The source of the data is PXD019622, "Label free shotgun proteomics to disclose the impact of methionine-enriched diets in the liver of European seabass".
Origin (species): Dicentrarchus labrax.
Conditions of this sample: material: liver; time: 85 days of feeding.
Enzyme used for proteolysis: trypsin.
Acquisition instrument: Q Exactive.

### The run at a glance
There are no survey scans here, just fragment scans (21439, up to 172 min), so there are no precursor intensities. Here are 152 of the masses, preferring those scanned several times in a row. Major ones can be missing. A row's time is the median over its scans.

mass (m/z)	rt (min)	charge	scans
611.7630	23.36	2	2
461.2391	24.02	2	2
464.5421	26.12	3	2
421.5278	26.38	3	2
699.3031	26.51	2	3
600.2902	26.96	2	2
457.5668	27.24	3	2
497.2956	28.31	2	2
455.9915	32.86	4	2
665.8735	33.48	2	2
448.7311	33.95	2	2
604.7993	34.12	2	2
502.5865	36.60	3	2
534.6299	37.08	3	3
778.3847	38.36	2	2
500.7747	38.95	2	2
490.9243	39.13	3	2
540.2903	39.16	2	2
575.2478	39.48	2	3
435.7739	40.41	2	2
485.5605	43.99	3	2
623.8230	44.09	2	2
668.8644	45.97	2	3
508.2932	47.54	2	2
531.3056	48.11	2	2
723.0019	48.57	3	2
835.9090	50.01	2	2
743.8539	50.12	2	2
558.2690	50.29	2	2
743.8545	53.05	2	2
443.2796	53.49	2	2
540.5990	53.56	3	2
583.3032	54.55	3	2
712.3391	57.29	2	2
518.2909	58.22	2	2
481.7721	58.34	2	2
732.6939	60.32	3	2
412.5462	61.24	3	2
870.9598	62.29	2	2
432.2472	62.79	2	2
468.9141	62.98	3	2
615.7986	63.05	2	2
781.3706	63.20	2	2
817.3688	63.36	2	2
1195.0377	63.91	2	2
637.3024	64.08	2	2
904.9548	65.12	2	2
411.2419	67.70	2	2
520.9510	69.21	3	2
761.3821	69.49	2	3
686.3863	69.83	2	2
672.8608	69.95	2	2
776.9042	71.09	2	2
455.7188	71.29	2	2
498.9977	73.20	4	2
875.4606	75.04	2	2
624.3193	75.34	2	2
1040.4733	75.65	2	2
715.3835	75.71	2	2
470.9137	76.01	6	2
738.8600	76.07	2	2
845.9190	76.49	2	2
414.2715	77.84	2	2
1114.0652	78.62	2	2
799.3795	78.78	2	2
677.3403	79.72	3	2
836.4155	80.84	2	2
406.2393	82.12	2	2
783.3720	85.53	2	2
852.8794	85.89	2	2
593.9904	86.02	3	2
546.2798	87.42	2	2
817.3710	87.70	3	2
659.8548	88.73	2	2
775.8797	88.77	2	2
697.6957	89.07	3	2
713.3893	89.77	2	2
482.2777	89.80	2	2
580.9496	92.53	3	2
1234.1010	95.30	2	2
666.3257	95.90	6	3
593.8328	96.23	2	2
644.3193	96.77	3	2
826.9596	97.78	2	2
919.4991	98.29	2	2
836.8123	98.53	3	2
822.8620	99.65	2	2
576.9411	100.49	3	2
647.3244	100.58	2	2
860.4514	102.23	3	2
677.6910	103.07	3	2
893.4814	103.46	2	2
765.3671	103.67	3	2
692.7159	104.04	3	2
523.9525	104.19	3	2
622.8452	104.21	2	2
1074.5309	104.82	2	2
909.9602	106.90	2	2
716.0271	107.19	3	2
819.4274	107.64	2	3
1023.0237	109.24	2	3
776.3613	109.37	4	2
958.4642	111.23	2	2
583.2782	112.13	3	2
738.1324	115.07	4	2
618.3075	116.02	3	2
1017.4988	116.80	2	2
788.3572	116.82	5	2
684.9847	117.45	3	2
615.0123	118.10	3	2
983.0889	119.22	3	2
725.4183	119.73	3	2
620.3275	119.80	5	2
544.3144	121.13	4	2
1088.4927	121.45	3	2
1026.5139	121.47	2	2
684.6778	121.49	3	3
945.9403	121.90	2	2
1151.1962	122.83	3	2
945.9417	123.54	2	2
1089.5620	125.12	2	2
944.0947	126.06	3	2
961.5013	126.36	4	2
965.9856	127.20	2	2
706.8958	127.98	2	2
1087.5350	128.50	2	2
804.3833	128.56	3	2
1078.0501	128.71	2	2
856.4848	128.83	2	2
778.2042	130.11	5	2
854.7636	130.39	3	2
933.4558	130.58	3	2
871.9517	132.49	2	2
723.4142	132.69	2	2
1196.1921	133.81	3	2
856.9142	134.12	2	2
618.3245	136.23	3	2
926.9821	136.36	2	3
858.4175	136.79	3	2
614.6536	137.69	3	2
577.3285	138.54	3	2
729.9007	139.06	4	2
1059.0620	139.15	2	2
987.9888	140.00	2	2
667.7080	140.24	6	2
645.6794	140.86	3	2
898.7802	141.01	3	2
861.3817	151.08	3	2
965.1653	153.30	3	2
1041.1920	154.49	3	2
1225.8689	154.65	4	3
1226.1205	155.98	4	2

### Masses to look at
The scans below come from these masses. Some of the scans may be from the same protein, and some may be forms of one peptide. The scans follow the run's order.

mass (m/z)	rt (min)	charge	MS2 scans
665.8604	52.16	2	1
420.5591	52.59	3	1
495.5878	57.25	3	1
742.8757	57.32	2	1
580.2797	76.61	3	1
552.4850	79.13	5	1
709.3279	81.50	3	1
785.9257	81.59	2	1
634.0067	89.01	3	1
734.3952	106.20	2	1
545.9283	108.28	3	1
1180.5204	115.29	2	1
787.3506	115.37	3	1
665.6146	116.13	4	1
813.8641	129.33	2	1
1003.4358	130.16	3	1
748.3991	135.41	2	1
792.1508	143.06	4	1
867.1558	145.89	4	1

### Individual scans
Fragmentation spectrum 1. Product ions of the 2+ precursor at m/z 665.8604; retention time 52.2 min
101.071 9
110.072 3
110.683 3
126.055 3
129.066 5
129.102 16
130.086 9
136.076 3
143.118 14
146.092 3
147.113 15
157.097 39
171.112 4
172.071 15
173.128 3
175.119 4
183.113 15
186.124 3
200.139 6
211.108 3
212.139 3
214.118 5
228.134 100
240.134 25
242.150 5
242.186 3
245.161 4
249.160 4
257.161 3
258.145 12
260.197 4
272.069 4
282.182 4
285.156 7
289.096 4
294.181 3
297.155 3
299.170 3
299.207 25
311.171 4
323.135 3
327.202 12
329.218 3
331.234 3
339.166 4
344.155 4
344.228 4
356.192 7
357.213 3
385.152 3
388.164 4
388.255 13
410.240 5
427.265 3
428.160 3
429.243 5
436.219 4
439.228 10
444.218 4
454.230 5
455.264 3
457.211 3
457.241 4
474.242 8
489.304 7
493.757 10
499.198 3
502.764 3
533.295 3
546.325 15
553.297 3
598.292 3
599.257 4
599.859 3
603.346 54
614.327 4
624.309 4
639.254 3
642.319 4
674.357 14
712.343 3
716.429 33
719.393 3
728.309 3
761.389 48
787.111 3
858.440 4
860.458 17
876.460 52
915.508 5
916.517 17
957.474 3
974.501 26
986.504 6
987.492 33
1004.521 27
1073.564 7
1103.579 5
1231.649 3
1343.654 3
Peaks accounted for: b3 228.134, y7 603.346, y9 876.460, b2 157.097, y10-NH3 987.492, y8 716.429, y10 1004.521, a4 299.207, a2 129.102, y1 147.113, y6 546.325, int(AV-CO) 143.118, y4 388.255, b4 327.202, y10-H2O²⁺ 493.757, imm Q 101.071, y1-NH3 130.086, y5 489.304, int(GAVQ) 356.192, a3 200.139, y10-H2O 986.504, y11 1103.579, int(GA) 129.066, int(GAL) 242.150, y2 260.197, int(AV) 171.112, int(VQC[Carbamidomethyl]) 388.164, int(QC[Carbamidomethyl]) 289.096, y13 1231.649, y10²⁺ 502.764, y3 331.234, b5 455.264, y2-H2O 242.186, a5 427.265, int(AVQ) 299.170
Proposed sequence: VGAVQC[Carbamidomethyl]LGGTGALK, almost certain

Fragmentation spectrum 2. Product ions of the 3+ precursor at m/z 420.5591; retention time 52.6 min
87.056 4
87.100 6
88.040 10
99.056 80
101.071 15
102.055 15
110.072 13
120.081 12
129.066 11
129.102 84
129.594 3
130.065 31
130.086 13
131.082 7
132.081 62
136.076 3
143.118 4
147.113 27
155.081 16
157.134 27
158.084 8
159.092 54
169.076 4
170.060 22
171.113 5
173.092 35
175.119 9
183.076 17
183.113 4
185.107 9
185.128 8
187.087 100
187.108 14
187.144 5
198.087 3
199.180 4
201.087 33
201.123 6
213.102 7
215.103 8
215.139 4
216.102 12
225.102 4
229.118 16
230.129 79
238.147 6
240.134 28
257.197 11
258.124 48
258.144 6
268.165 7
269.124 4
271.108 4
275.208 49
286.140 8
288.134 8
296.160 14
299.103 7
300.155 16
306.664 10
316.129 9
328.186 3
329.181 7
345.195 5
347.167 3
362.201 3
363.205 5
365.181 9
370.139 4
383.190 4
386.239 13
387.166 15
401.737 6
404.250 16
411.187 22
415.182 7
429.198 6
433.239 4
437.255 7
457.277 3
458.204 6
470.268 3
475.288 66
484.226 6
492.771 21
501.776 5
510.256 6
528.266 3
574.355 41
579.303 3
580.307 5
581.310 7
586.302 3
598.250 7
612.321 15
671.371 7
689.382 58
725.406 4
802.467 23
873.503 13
Peaks accounted for: y1-H2O 129.102, a2 230.129, y4 475.288, y6 689.382, imm W 159.092, y2 275.208, b2 258.124, y5 574.355, y1 147.113, y7 802.467, y9-H2O²⁺ 492.771, y3 404.250, int(ALD) 300.155, b3 387.166, imm E 102.055, y3-H2O 386.239, y1-NH3 130.086, y8 873.503, y2-H2O 257.197, imm D 88.040, int(DVA) 286.140, int(DVAE) 415.182, int(AEK) 329.181, y8²⁺ 437.255, y6-H2O 671.371, y7²⁺ 401.737, int(EALD) 429.198, b4 458.204, y4²⁺ 238.147, y6²⁺ 345.195, y9²⁺ 501.776, y2-NH3²⁺ 129.594, int(LDV) 328.186, y10-NH3²⁺ 586.302, y4-H2O 457.277
Proposed sequence: AWEALDVAEKK, almost certain

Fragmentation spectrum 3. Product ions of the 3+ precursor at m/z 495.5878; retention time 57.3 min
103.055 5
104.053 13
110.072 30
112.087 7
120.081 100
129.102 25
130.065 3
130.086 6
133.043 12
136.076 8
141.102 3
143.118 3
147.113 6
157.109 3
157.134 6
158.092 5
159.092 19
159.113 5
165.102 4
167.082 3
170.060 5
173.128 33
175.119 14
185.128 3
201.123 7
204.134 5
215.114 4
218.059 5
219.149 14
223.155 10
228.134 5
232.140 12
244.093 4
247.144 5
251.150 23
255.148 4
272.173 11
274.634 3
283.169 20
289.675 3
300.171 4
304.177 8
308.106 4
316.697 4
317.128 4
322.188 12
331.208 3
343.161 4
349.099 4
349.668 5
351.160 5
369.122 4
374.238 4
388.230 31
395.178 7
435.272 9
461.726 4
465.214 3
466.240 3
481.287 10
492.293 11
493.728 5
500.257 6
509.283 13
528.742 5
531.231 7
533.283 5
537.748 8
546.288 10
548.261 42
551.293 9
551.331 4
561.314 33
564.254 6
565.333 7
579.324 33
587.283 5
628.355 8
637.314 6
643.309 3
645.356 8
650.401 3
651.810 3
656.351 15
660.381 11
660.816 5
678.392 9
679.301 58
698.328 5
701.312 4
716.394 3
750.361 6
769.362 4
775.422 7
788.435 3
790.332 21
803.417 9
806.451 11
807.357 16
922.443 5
Peaks accounted for: y6 679.301, y5 548.261, b6-H2O 561.314, b6 579.324, y4 388.230, imm H 110.072, b2 251.150, y7-NH3 790.332, y7 807.357, y1 175.119, imm M 104.053, y2 232.140, b3 322.188, imm C(cam) 133.043, b5 492.293, b8 806.451, b7-H2O 660.381, a2 223.155, b7 678.392, b4 435.272, b3-H2O 304.177, imm R-NH3 112.087, y5-NH3 531.231, int(LA-CO) 157.134, y1-NH3 158.092, int(VQ) 228.134, int(C[Carbamidomethyl]G) 218.059, y2-NH3 215.114, a6 551.331, int(C[Carbamidomethyl]GV) 317.128, int(MC[Carbamidomethyl]G) 349.099, y5²⁺ 274.634, y3 331.208, int(LA) 185.128, a7 650.401, b8-H2O 788.435, y1-H2O 157.109
Proposed sequence: HLALGSVQMC[Carbamidomethyl]GVGR, almost certain

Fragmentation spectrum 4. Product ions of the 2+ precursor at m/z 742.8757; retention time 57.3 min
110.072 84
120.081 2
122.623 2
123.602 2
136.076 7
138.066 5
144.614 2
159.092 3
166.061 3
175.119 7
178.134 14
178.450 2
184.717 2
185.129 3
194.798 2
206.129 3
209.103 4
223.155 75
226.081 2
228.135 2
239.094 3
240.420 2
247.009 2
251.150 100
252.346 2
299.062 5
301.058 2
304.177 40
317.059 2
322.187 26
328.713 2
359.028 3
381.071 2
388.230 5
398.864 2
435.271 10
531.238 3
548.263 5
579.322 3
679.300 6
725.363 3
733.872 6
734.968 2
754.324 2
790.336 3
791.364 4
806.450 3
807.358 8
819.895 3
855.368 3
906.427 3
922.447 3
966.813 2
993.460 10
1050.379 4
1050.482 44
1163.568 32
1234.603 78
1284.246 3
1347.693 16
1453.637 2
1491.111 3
The same neutral mass as scan 3, at another charge and at about the same time. Shared peaks include scan 3's b4, b6, b8, y1, y4, y5, y6 and y7.
Peaks accounted for: b2 251.150, imm H 110.072, y12 1234.603, a2 223.155, y10 1050.482, b3-H2O 304.177, y11 1163.568, b3 322.187, y13 1347.693, y9 993.460, b4 435.271, y7 807.358, y1 175.119, p-H2O²⁺ 733.872, y6 679.300, y4 388.230, y5 548.263, b8 806.450, y8 906.427, b6 579.322, int(LA) 185.129, y7-NH3 790.336, y5-NH3 531.238, int(VQ) 228.135
Proposed sequence: HLALGSVQMC[Carbamidomethyl]GVGR, almost certain

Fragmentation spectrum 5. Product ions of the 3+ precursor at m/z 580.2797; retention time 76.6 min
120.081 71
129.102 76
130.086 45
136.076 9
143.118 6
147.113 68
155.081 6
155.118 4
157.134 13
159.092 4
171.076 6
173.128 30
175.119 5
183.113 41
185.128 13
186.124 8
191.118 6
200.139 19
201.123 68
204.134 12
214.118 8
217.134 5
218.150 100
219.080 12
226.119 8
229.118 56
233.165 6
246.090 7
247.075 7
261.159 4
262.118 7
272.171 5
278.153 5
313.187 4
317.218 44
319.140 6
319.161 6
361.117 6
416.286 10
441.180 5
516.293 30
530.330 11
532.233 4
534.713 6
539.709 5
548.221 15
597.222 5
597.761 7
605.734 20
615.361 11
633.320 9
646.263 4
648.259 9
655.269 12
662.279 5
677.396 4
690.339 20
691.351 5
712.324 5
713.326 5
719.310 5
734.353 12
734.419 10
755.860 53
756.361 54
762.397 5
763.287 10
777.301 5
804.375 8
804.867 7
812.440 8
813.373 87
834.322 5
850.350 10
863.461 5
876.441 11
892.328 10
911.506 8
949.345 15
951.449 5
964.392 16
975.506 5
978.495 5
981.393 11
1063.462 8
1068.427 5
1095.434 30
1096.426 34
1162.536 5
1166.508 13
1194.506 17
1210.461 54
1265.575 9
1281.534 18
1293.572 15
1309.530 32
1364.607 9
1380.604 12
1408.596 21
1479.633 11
Peaks accounted for: y2 218.150, y14²⁺ 813.373, y1-H2O 129.102, imm F 120.081, a2 201.123, y1 147.113, b2 229.118, y13²⁺+i 756.361, y13²⁺ 755.860, y1-NH3 130.086, y3 317.218, y12²⁺ 690.339, y2-H2O 200.139, int(DM-CO) 219.080, y5 530.330, y7 734.419, y4 416.286, y11²⁺ 633.320, y14-H2O²⁺ 804.375, int(NV-CO) 186.124, int(NV) 214.118, int(DM) 247.075, int(FN) 262.118, int(MN) 246.090, y14-NH3²⁺ 804.867, int(GFN) 319.140, int(DMN) 361.117, y9 978.495, b11²⁺ 662.279, y8 863.461, y6 677.396, int(NVV) 313.187
Proposed sequence: IDMNMRDEGFNVVAK, almost certain

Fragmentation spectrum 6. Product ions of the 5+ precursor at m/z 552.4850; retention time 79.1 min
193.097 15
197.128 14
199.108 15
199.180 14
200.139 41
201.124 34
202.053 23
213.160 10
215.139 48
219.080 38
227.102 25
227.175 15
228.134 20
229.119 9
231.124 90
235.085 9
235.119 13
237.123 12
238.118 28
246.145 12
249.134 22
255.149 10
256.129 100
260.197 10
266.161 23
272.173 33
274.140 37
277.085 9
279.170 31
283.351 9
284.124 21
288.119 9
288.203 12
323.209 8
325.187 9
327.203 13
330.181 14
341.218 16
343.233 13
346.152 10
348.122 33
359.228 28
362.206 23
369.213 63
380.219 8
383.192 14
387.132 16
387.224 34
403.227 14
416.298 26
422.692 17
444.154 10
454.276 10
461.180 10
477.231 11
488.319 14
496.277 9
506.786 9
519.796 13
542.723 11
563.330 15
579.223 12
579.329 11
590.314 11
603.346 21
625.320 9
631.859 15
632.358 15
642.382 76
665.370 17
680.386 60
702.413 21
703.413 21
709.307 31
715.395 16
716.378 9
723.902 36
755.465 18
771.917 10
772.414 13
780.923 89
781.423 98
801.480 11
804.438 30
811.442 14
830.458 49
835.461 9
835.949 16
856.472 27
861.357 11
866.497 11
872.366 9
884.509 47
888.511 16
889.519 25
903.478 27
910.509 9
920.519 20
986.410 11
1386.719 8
Peaks accounted for: y13²⁺+i 781.423, y13²⁺ 780.923, y11²⁺ 680.386, y14²⁺ 830.458, y12²⁺ 723.902, b6 709.307, b4-NH3²⁺ 238.118, y7 856.472, b2 266.161, b2-NH3 249.134, y12-NH3²⁺ 715.395, int(PEC[Carbamidomethyl]) 387.132, y10²⁺+i 632.358, y10²⁺ 631.859, y9²⁺ 563.330, y3 403.227, int(NLV) 327.203, y13-NH3²⁺ 772.414, b8 986.410, int(PEC[Carbamidomethyl]G) 444.154, y13-H2O²⁺ 771.917, b6-H2O²⁺ 346.152, y8²⁺ 506.786, b7 872.366
Proposed sequence: KHPEC[Carbamidomethyl]GYNLVNSPHLRPAWVLDR, almost certain

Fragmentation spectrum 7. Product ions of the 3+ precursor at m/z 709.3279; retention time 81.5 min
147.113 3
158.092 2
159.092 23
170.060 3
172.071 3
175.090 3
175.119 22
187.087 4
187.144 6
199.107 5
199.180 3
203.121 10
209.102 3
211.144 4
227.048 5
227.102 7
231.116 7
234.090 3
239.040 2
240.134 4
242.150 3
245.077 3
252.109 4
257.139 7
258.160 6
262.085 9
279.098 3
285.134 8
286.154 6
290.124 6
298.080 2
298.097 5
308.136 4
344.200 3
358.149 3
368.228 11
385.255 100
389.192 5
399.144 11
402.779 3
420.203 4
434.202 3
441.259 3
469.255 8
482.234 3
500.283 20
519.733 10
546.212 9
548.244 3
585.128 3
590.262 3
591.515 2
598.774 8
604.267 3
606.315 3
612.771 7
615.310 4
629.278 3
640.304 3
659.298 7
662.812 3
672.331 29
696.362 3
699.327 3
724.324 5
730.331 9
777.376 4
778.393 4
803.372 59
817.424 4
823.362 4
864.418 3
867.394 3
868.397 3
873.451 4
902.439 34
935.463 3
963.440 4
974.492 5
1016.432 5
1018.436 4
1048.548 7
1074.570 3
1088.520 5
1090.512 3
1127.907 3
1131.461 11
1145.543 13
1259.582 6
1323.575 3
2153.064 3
Peaks accounted for: y3 385.255, y7 803.372, y8 902.439, y6 672.331, imm W 159.092, y1 175.119, y4 500.283, y10 1145.543, y3-NH3 368.228, b3 399.144, b9²⁺ 519.733, int(VM-CO) 203.121, b6 730.331, b4 546.212, b2 262.085, int(HFLA) 469.255, int(HF) 285.134, int(VM) 231.116, int(HF-CO) 257.139, b5 659.298, b10²⁺ 612.771, y11 1259.582, int(WV-CO) 258.160, int(WV) 286.154, int(C[Carbamidomethyl]H) 298.097, y9 1088.520, int(PL) 211.144, y5 615.310, int(HN) 252.109, a2 234.090, b7²⁺ 434.202, b7+i 868.397, b7 867.394, int(NGW) 358.149, y15²⁺ 864.418, int(AH) 209.102, int(NG) 172.071, y1-NH3 158.092
Proposed sequence: TC[Carbamidomethyl]HFLAHNGWVMGDDPLR, almost certain

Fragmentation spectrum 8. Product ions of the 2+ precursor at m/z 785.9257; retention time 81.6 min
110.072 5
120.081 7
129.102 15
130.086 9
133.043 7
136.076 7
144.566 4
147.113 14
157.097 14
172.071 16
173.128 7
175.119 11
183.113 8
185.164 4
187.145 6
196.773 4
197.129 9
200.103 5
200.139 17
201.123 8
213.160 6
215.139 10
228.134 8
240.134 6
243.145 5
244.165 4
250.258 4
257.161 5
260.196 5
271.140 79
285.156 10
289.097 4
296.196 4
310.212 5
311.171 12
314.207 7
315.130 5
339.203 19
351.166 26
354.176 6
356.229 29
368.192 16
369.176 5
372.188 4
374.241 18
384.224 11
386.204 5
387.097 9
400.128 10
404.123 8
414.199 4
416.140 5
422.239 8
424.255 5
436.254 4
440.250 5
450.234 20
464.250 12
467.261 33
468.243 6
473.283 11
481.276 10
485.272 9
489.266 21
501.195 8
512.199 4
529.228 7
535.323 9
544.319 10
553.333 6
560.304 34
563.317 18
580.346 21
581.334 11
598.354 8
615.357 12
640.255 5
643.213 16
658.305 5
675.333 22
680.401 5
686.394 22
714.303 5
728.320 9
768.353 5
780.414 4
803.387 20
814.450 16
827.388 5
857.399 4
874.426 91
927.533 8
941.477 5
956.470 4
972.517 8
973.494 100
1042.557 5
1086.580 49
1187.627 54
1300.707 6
Peaks accounted for: y9 973.494, y8 874.426, b3 271.140, y11 1187.627, y10 1086.580, y5 560.304, b5-H2O 467.261, y3-H2O 356.229, y6 675.333, y4 489.266, b6-H2O 580.346, y7 803.387, y3 374.241, int(NL-CO) 200.139, int(GN) 172.071, a2 129.102, b2 157.097, y1 147.113, b4 384.224, b6-NH3 581.334, int(GNL) 285.156, int(LT) 215.139, y1-NH3 130.086, b5 485.272, int(LT-H2O) 197.129, b6 598.354, int(NL) 228.134, int(TIV) 314.207, int(IV) 213.160, b5-NH3 468.243, y12 1300.707, int(LT-CO) 187.145, int(AQ) 200.103, int(DADN) 416.140, int(GNLT) 386.204, y6-NH3 658.305, y2 260.196, int(AQD) 315.130, b7-NH3 680.401, a3 243.145, y8-NH3 857.399, int(IV-CO) 185.164, int(TIV-H2O) 296.196, y9-NH3 956.470, int(VAQD) 414.199
Proposed sequence: VGNLTIVAQDADNLK, almost certain

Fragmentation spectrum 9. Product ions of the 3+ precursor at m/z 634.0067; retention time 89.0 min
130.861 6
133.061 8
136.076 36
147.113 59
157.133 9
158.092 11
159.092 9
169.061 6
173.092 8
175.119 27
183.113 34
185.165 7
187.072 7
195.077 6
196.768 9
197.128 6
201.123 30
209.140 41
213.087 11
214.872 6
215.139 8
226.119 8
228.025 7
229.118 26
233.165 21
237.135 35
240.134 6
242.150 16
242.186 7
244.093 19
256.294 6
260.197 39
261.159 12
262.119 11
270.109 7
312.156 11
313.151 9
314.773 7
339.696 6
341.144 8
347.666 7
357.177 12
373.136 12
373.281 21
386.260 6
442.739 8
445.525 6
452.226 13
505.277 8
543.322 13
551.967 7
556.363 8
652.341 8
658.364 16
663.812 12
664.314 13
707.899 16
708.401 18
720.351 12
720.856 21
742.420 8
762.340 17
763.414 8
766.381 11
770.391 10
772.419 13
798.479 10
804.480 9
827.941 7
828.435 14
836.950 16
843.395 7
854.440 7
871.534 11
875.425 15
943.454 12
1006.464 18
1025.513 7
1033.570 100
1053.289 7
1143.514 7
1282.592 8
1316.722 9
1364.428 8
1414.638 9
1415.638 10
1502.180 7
Peaks accounted for: y1 147.113, y2 260.197, a2 201.123, b2 229.118, y3 373.281, y12²⁺+i 708.401, y11²⁺ 658.364, y12²⁺ 707.899, y13²⁺ 772.419, y9²⁺ 543.322, int(DQE) 373.136, b3 357.177, y7 871.534, b11-NH3 1282.592, y13-H2O²⁺ 763.414, y2-H2O 242.186, y14-NH3²⁺ 827.941
Proposed sequence: LDQEVTEVDRNIDLLK, almost certain

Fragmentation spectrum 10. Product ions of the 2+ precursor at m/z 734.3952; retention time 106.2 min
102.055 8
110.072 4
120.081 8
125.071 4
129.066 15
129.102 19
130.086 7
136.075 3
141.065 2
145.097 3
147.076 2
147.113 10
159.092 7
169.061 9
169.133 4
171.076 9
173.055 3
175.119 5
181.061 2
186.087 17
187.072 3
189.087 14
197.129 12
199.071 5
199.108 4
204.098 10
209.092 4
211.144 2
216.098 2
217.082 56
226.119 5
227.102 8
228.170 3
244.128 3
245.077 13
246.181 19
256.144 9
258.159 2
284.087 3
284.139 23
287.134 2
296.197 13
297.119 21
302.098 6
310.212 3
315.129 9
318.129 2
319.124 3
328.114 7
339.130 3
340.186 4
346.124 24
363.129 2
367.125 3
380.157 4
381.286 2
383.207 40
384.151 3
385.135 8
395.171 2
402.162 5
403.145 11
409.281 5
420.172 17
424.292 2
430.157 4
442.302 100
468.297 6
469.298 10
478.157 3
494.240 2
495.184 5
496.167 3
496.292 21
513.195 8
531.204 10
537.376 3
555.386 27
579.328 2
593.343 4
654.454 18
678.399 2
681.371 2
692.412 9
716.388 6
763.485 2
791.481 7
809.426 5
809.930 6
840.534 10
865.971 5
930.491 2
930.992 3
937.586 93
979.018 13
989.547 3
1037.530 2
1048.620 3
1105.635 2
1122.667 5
Peaks accounted for: y4 442.302, y8 937.586, b2 217.082, int(PWV) 383.207, y5 555.386, b3 346.124, int(PW) 284.139, int(PWVL) 496.292, int(EGQ-H2O) 297.119, y1-H2O 129.102, y2 246.181, y6 654.454, int(GQ) 186.087, a2 189.087, int(DE) 245.077, int(PVV) 296.197, int(PV) 197.129, b4 403.145, y1 147.113, b5 531.204, y8²⁺ 469.298, y7 840.534, int(EGQ) 315.129, int(EG-H2O) 169.061, int(PW-CO) 256.144, int(PWVLPV) 692.412, b4-H2O 385.135, imm E 102.055, b5-H2O 513.195, b3-H2O 328.114, y1-NH3 130.086, imm W 159.092, int(DEG) 302.098, y10 1122.667, b2-H2O 199.071, int(QP) 226.119, int(VLPV) 409.281, int(PV-CO) 169.133, int(PWVLP) 593.343, int(DEGQ) 430.157, int(VLP) 310.212, int(EG) 187.072, y2-H2O 228.170, y9-NH3 1048.620, int(DEG-H2O) 284.087, y10-NH3 1105.635, a3 318.129, y4-H2O 424.292, int(LP) 211.144
Proposed sequence: TDEGQPWVLPVVK, almost certain

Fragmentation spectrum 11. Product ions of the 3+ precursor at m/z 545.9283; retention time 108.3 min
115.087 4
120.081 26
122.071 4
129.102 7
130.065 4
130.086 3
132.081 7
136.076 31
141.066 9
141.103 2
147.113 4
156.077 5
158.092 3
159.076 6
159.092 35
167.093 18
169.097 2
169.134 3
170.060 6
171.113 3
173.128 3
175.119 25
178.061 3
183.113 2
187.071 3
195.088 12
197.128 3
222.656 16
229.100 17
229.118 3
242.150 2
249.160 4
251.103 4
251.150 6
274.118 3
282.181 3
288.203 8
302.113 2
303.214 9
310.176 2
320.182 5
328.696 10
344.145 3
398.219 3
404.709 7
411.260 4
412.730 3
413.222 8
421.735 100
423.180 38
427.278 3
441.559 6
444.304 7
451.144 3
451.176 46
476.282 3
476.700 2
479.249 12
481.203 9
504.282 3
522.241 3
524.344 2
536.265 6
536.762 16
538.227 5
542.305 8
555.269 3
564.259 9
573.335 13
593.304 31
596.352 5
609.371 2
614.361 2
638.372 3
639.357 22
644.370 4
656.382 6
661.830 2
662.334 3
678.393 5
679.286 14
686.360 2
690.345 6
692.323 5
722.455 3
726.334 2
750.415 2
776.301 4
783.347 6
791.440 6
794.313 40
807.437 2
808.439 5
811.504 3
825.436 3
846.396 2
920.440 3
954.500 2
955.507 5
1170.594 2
Peaks accounted for: y6²⁺ 421.735, b4 451.176, b7 794.313, a4 423.180, imm W 159.092, y9²⁺ 593.304, y1 175.119, y5-NH3 639.357, int(GH-CO) 167.093, a2 229.100, y8²⁺ 536.762, y3²⁺ 222.656, b6 679.286, y7²⁺ 479.249, int(GH) 195.088, y5²⁺ 328.696, int(HLDD) 481.203, b5 564.259, y2 288.203, y6-NH3²⁺ 413.222, y4-NH3 542.305, y3 444.304, int(HL) 251.150, y5 656.382, a5 536.265, y10³⁺ 441.559, y11²⁺ 690.345, y5-NH3²⁺ 320.182, b7-H2O 776.301, y1-NH3 158.092, int(LDD) 344.145, y6-H2O²⁺ 412.730, int(DW-CO) 274.118, int(LG) 171.113, int(WPDR) 555.269, y5-H2O 638.372, int(LD) 229.118, y6-NH3 825.436, y10²⁺+i 662.334, y3-NH3 427.278, int(DW) 302.113, y10²⁺ 661.830
Proposed sequence: C[Pyro-carbamidomethyl]LGHLDDWPDRLR, more likely than not

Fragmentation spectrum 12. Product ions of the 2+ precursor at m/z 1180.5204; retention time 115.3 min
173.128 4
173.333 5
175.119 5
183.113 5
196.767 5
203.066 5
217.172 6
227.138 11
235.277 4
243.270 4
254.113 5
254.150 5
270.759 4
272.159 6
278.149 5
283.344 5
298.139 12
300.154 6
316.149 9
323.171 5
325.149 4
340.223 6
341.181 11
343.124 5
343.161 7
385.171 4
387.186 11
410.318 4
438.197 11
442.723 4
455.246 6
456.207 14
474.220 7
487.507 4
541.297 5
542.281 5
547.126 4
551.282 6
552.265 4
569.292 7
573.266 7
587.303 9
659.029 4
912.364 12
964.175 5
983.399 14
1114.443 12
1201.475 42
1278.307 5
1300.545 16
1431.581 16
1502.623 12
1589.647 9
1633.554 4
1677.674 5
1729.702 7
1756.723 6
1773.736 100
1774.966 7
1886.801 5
Peaks accounted for: y17 1773.736, y11 1201.475, y13 1431.581, y12 1300.545, b5-H2O 456.207, y9 983.399, y8 912.364, int(LDS-H2O) 298.139, y10 1114.443, y14 1502.623, b4 387.186, int(LDS) 316.149, y15 1589.647, b6 587.303, int(PSSAMV) 573.266, b5 474.220, int(PSSA) 343.161, b6-H2O 569.292, y17-NH3 1756.723, int(ALD) 300.154, b3 272.159, b3-H2O 254.150, y18 1886.801, y1 175.119, int(DS) 203.066
Proposed sequence: SALDSLPSSAMVSMAC[Carbamidomethyl]C[Carbamidomethyl]ATGSTR, almost certain

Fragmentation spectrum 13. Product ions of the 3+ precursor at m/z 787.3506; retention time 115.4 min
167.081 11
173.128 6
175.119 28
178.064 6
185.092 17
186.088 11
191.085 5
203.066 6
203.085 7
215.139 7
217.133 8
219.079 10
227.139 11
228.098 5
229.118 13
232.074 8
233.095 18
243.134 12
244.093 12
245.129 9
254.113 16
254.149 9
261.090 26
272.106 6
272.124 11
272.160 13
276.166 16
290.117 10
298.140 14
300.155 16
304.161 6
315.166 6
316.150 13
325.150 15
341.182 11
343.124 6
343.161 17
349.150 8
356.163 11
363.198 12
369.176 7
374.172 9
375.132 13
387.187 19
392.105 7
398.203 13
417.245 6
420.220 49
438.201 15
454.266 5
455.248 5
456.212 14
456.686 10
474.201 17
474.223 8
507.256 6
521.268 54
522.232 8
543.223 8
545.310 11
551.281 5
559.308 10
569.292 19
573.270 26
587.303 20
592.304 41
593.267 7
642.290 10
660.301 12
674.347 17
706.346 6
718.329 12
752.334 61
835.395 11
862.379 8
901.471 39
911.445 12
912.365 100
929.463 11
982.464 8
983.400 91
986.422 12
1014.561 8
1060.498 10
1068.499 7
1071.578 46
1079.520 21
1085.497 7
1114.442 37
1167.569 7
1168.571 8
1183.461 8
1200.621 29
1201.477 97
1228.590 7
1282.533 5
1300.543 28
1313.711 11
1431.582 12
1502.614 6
Same neutral mass as scan 12, in a different charge state and at about the same time. The peaks in common include that scan's y1, y8, y9, y10, y11, y12, y13 and y14.
Peaks accounted for: y8 912.365, y11 1201.477, y9 983.400, y7 752.334, y5 521.268, y4 420.220, y6 592.304, y10 1114.442, y12 1300.543, y1 175.119, int(PSSAMV) 573.270, b6 587.303, b6-H2O 569.292, b4 387.187, int(PSSAM) 474.201, int(PS) 185.092, int(PSSA) 343.161, int(ALD) 300.155, y2 276.166, int(PSS-H2O) 254.113, int(LDS-H2O) 298.140, b5-H2O 456.212, int(LDS) 316.150, b3 272.160, int(LD) 229.118, b10-H2O 911.445, y3 363.198, y13 1431.582, int(PS-H2O) 167.081, b10 929.463, int(PSS) 272.124, y8²⁺ 456.686, int(SAM) 290.117, b11 1060.498, int(SM) 219.079, a6 559.308, b3-H2O 254.149, y11-H2O 1183.461, int(AC[Carbamidomethyl]) 232.074, b5 474.223, int(AC[Carbamidomethyl]C[Carbamidomethyl]) 392.105, b4-H2O 369.176, int(AM) 203.085, b13-H2O 1228.590, y14 1502.614, int(SAM-H2O) 272.106, int(DS) 203.066, int(SM-CO) 191.085, y12-H2O 1282.533
Proposed sequence: SALDSLPSSAMVSMAC[Carbamidomethyl]C[Carbamidomethyl]ATGSTR, almost certain

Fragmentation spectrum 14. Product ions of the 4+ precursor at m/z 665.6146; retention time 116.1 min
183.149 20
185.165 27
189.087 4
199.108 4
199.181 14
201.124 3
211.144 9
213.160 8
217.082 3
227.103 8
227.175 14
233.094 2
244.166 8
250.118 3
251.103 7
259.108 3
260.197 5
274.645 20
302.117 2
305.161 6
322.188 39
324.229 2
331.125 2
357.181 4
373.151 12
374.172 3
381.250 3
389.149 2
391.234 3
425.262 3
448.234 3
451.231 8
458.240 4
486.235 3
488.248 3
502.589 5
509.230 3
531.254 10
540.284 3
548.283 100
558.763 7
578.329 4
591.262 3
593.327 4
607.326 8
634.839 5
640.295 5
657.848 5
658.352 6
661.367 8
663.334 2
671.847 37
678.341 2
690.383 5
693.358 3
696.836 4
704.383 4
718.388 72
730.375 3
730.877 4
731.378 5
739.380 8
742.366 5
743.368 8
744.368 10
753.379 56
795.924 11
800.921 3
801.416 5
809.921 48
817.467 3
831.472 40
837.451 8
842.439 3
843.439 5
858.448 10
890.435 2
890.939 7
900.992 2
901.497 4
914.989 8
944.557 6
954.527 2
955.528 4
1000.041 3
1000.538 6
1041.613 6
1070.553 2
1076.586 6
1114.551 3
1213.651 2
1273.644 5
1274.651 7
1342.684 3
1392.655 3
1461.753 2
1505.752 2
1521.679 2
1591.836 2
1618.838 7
Peaks accounted for: y4 548.283, y6 718.388, b12²⁺ 753.379, b13²⁺ 809.921, y7 831.472, y2 322.188, b11²⁺ 671.847, y4²⁺ 274.645, int(LP-CO) 183.149, b2 227.175, a2 199.181, b14²⁺ 858.448, b12-H2O²⁺ 744.368, y4-NH3 531.254, int(LP) 211.144, b15²⁺ 914.989, y5 661.367, int(PE) 227.103, b10²⁺ 607.326, y3 451.231, b13 1618.838, b9 1076.586, y8 944.557, y9 1041.613, y2-NH3 305.161, b17²⁺+i 1000.538, b12³⁺ 502.589, b13-H2O²⁺+i 801.416, int(PE-CO) 199.108, b5 578.329, b13³⁺ 540.284, b17²⁺ 1000.041, int(PILG) 381.250, b13-H2O²⁺ 800.921, b11³⁺ 448.234, b11 1342.684, b6 693.358, int(PEF) 374.172, b11-NH3²⁺ 663.334, int(LPI) 324.229, b12 1505.752, b10 1213.651
Proposed sequence: IIVHDDRLNHEYLPILGLPEFR, almost certain
Likely co-fragmented peptide: VLSTMSVGFDHLSLDELK, 3+, precursor 664.34. Ions: b2 213.160, y2 260.197, y6 704.383, y7 817.467, y8 954.527, y11 1273.644

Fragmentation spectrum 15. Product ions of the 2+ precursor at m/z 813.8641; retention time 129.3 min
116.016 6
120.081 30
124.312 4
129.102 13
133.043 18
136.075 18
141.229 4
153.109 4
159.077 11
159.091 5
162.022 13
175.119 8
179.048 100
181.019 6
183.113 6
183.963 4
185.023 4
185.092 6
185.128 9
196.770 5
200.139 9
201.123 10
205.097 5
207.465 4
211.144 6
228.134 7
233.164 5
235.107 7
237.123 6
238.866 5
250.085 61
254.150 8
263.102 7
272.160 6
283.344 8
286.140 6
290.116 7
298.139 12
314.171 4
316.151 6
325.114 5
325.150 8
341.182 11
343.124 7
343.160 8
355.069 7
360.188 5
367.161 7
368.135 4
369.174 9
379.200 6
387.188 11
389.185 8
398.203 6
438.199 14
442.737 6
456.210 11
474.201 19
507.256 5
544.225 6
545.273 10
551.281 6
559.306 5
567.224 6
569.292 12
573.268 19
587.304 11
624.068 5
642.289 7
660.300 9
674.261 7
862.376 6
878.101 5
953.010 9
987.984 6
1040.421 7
Relative to scan 12, the neutral mass is about 733.31 Da lighter. The peaks in common include that scan's b3, b4 and b6. Moved by the same mass: scan 12's y8 to 179.048 (y1 here), y9 to 250.085 (y2 here), y12 to 567.224 (y5 here), y17 to 1040.421 (y10 here).
Peaks accounted for: y1 179.048, y2 250.085, int(PSSAMV) 573.268, int(PSSAM) 474.201, imm C(cam) 133.043, int(LDS-H2O) 298.139, b6-H2O 569.292, b4 387.188, b6 587.304, b2 159.077, b5-H2O 456.210, b4-H2O 369.174, b3-H2O 254.150, int(PSSA) 343.160, int(SAMV) 389.185, y10 1040.421, int(SAM) 290.116, b3 272.160, int(LDS) 316.151, y5 567.224, a6 559.306
Proposed sequence: SALDSLPSSAMVSMAC[Carbamidomethyl], highly likely

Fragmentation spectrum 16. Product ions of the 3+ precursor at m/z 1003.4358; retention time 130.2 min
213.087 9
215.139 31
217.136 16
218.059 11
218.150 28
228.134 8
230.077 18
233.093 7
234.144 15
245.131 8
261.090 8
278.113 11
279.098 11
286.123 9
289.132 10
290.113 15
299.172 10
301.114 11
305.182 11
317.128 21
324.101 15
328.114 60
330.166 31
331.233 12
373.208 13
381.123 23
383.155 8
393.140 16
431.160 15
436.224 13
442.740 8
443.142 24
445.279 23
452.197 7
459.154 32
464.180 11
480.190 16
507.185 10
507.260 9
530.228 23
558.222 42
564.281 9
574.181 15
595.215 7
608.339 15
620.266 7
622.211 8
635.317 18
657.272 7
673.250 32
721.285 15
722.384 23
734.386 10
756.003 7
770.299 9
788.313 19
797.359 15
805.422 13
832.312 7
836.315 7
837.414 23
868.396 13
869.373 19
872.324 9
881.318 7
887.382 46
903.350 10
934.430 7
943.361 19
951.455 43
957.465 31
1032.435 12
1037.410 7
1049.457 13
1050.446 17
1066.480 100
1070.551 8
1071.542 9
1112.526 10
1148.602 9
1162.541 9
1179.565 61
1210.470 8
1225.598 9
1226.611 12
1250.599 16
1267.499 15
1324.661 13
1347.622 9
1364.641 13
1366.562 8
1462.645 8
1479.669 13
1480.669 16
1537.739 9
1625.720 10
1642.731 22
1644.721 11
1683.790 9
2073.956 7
Peaks accounted for: y9 1066.480, y10 1179.565, int(DPD) 328.114, b8 887.382, y8 951.455, int(PDDMV) 558.222, int(PDDM) 459.154, b2 215.139, b3 330.166, y2 218.150, int(DPDD) 443.142, y6 722.384, y7 837.414, y4 445.279, int(YC[Carbamidomethyl]G) 381.123, y14 1642.731, int(C[Carbamidomethyl]GV) 317.128, b8-H2O 869.373, b7 788.313, int(DN) 230.077, b9 1050.446, y11 1250.599, y13+i 1480.669, int(YDN) 393.140, int(VYC[Carbamidomethyl]G) 480.190, y5 608.339, int(PDDMVY) 721.285, b11 1267.499, int(YC[Carbamidomethyl]) 324.101, y12 1364.641, y9-NH3 1049.457, y13 1479.669, y3 331.233, b9-H2O 1032.435, int(NY) 278.113, int(C[Carbamidomethyl]G) 218.059, int(DNA) 301.114, int(YD) 279.098, int(YDNA) 464.180, int(NDNY) 507.185, y14-NH3 1625.720, int(NAL) 299.172, y10-NH3 1162.541, b7-H2O 770.299, y12-NH3 1347.622, int(DP) 213.087, y13-NH3 1462.645, int(NL) 228.134, b10 1210.470, b12 1366.562, b6 657.272, y8-NH3 934.430
Proposed sequence: TLDPDDMVYC[Carbamidomethyl]GVYDNALDNDNYNLAK, almost certain

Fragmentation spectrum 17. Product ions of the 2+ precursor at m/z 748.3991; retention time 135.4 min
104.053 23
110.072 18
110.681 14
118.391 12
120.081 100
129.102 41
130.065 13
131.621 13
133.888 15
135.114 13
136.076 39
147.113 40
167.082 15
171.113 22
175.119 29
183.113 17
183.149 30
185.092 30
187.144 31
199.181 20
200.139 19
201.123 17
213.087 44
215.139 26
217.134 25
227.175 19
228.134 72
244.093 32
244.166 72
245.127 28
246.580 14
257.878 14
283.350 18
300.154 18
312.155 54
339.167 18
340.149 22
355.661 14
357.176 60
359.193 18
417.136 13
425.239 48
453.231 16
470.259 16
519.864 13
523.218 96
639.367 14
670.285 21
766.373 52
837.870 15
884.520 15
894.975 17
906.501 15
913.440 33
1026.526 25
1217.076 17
Peaks accounted for: imm F 120.081, int(PFYD) 523.218, y2 244.166, b2 228.134, b3 357.176, y6 766.373, y1-H2O 129.102, y1 147.113, imm Y 136.076, y7 913.440, y8 1026.526, b3-NH3 340.149, a2 200.139, y3 359.193, b3-H2O 339.167, b4-NH3 453.231, b4 470.259
Proposed sequence: LNEILFPFYDPK, almost certain

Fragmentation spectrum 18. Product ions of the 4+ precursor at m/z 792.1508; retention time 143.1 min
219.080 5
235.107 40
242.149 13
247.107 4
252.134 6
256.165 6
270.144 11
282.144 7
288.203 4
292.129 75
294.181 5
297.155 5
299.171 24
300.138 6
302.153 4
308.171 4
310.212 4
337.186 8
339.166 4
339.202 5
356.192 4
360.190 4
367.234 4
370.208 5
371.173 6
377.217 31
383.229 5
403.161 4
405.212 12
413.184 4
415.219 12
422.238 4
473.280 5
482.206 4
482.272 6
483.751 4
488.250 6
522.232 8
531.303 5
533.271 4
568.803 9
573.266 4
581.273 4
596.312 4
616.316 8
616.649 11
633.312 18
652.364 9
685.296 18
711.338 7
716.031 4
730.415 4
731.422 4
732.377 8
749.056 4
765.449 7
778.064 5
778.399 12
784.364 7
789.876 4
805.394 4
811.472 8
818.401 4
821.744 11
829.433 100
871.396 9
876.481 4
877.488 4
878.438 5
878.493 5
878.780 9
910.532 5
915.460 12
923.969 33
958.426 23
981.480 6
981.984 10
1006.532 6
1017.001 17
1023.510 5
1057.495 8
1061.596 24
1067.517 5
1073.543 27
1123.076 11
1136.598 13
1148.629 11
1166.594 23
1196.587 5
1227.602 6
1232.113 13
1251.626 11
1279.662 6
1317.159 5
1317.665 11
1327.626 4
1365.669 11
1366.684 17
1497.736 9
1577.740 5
Peaks accounted for: y7 829.433, b3 292.129, b2 235.107, y16²⁺ 923.969, a4 377.217, y19²⁺ 1073.543, int(GLQ) 299.171, y21²⁺ 1166.594, y5 633.312, y18²⁺ 1017.001, y12+i 1366.684, y22²⁺ 1232.113, int(LQ) 242.149, y10 1136.598, y21³⁺+i 778.399, y16-NH3²⁺ 915.460, y7²⁺ 415.219, b4 405.212, y12 1365.669, y22³⁺ 821.744, y11 1251.626, y20²⁺ 1123.076, y16³⁺+i 616.649, y24²⁺+i 1317.665, y17²⁺+i 981.984, y24³⁺+i 878.780, y10²⁺ 568.803, y16³⁺ 616.316, y6 732.377, int(DIRP) 482.272, y17²⁺ 981.480, y9 1023.510, int(AGLQ) 370.208, int(MS) 219.080, y21³⁺ 778.064, y24³⁺ 878.438, y14 1577.740, y24²⁺ 1317.159, y4 473.280, y8²⁺ 483.751, y19³⁺ 716.031, int(GLM) 302.153, y20³⁺ 749.056, b6-NH3 573.266, b5 533.271, y2 288.203, int(LGH) 308.171, int(GLQG) 356.192
Proposed sequence: YAGLQGLMSVLADIRPN[Deamidated]NDLGHPVC[Carbamidomethyl]ANLR, highly likely / YAGLQGLMSVLADIRPNN[Deamidated]DLGHPVC[Carbamidomethyl]ANLR, less likely
The peaks do not settle the modification site.

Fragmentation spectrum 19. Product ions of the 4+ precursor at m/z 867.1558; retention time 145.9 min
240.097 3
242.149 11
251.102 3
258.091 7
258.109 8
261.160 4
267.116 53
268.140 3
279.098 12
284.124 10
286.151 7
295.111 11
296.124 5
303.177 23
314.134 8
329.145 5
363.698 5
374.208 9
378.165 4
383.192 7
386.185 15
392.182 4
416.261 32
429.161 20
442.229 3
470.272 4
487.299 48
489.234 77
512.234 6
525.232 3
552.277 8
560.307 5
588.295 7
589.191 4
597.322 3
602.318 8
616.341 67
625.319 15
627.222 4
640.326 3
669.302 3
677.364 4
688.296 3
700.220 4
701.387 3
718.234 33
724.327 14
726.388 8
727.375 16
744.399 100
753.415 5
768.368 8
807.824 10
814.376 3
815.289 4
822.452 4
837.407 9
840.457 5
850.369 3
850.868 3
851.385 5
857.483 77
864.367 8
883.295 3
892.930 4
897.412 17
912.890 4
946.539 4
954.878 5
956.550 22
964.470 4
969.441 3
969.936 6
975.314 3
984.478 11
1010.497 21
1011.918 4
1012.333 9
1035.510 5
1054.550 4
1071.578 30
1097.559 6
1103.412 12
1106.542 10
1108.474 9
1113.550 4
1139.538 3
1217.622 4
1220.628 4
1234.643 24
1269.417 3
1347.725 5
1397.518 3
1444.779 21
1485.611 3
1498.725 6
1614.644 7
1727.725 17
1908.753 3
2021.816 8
Peaks accounted for: y6 744.399, y7 857.483, int(PLYD) 489.234, y5 616.341, a2 267.116, y4 487.299, int(PTDDC[Carbamidomethyl]E) 718.234, y3 416.261, y9 1071.578, y10 1234.643, y2 303.177, y8 956.550, y12 1444.779, int(PTDD) 429.161, y6-NH3 727.375, int(PGEVEL) 625.319, int(PC[Carbamidomethyl]K) 386.185, int(YD) 279.098, b2 295.111, int(IQ) 242.149, int(PGE) 284.124, int(PLY) 374.208, b8 1012.333, b17 2021.816, y6-H2O 726.388, int(PTD) 314.134, int(QE) 258.109, int(PGEV) 383.192, int(PC[Carbamidomethyl]) 258.091, y2-NH3 286.151, int(PGEVE) 512.234, int(QEA) 329.145, y7-NH3 840.457, y6-H2O²⁺ 363.698, b16²⁺ 954.878, int(PTD-H2O) 296.124, y11 1347.725, int(PTDDC[Carbamidomethyl]) 589.191, int(LYD) 392.182, y4-NH3 470.272, y9-NH3 1054.550, int(YDV) 378.165, y10-NH3 1217.622, b16 1908.753, b10 1269.417, int(PLYDVI) 701.387, int(PC[Carbamidomethyl]KPGE) 669.302, int(IQEA) 442.229, b11 1397.518, int(YD-CO) 251.102, int(QE-H2O) 240.097, b7 883.295
Proposed sequence: MYPTDDC[Carbamidomethyl]EPC[Carbamidomethyl]KPGEVELPLYDVIQEALQR, almost certain

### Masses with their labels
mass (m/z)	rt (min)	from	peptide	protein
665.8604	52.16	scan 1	VGAVQC[Carbamidomethyl]LGGTGALK	got1
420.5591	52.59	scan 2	AWEALDVAEKK	agla
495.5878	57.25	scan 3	HLALGSVQMC[Carbamidomethyl]GVGR	agla
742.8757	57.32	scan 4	HLALGSVQMC[Carbamidomethyl]GVGR	agla
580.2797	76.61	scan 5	IDMNMRDEGFNVVAK	agla
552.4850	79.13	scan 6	KHPEC[Carbamidomethyl]GYNLVNSPHLRPAWVLDR	agla
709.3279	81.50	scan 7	TC[Carbamidomethyl]HFLAHNGWVMGDDPLR	agla
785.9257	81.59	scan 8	VGNLTIVAQDADNLK	got1
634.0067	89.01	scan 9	LDQEVTEVDRNIDLLK	tsg101a
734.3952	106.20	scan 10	TDEGQPWVLPVVK	got1
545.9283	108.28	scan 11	C[Pyro-carbamidomethyl]LGHLDDWPDRLR (uncertain)	agla, if the peptide is right
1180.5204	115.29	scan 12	SALDSLPSSAMVSMAC[Carbamidomethyl]C[Carbamidomethyl]ATGSTR	agla
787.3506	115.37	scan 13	SALDSLPSSAMVSMAC[Carbamidomethyl]C[Carbamidomethyl]ATGSTR	agla
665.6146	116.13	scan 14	IIVHDDRLNHEYLPILGLPEFR	got1
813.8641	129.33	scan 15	SALDSLPSSAMVSMAC[Carbamidomethyl]	agla
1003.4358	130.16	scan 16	TLDPDDMVYC[Carbamidomethyl]GVYDNALDNDNYNLAK	agla
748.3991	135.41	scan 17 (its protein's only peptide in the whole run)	LNEILFPFYDPK	1-phosphatidylinositol 4,5-bisphosphate phosphodiesterase (A0A8C4IEG3) (rests on one peptide)
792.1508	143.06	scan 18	YAGLQGLMSVLADIRPN[Deamidated]NDLGHPVC[Carbamidomethyl]ANLR (site uncertain)	agla
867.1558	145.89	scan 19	MYPTDDC[Carbamidomethyl]EPC[Carbamidomethyl]KPGEVELPLYDVIQEALQR	agla

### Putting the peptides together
- Scans 1, 8, 10 and 14: 4 peptides of Aspartate aminotransferase (got1, A0A8C4F7F1). These scans cover residues 46-58, 63-84, 104-117 and 271-285 of its 416 residues.
- Scans 2, 3, 4, 5, 6, 7, 12, 13, 15, 16, 18 and 19: 10 peptides of Glycogen debranching enzyme (agla, A0A8P4GJJ5). These scans cover residues 233-255, 456-473, 640-662, 937-965, 1043-1056, 1186-1214, 1230-1244, 1401-1411 and 1420-1445 of its 1534 residues. Scan 11 may belong here too.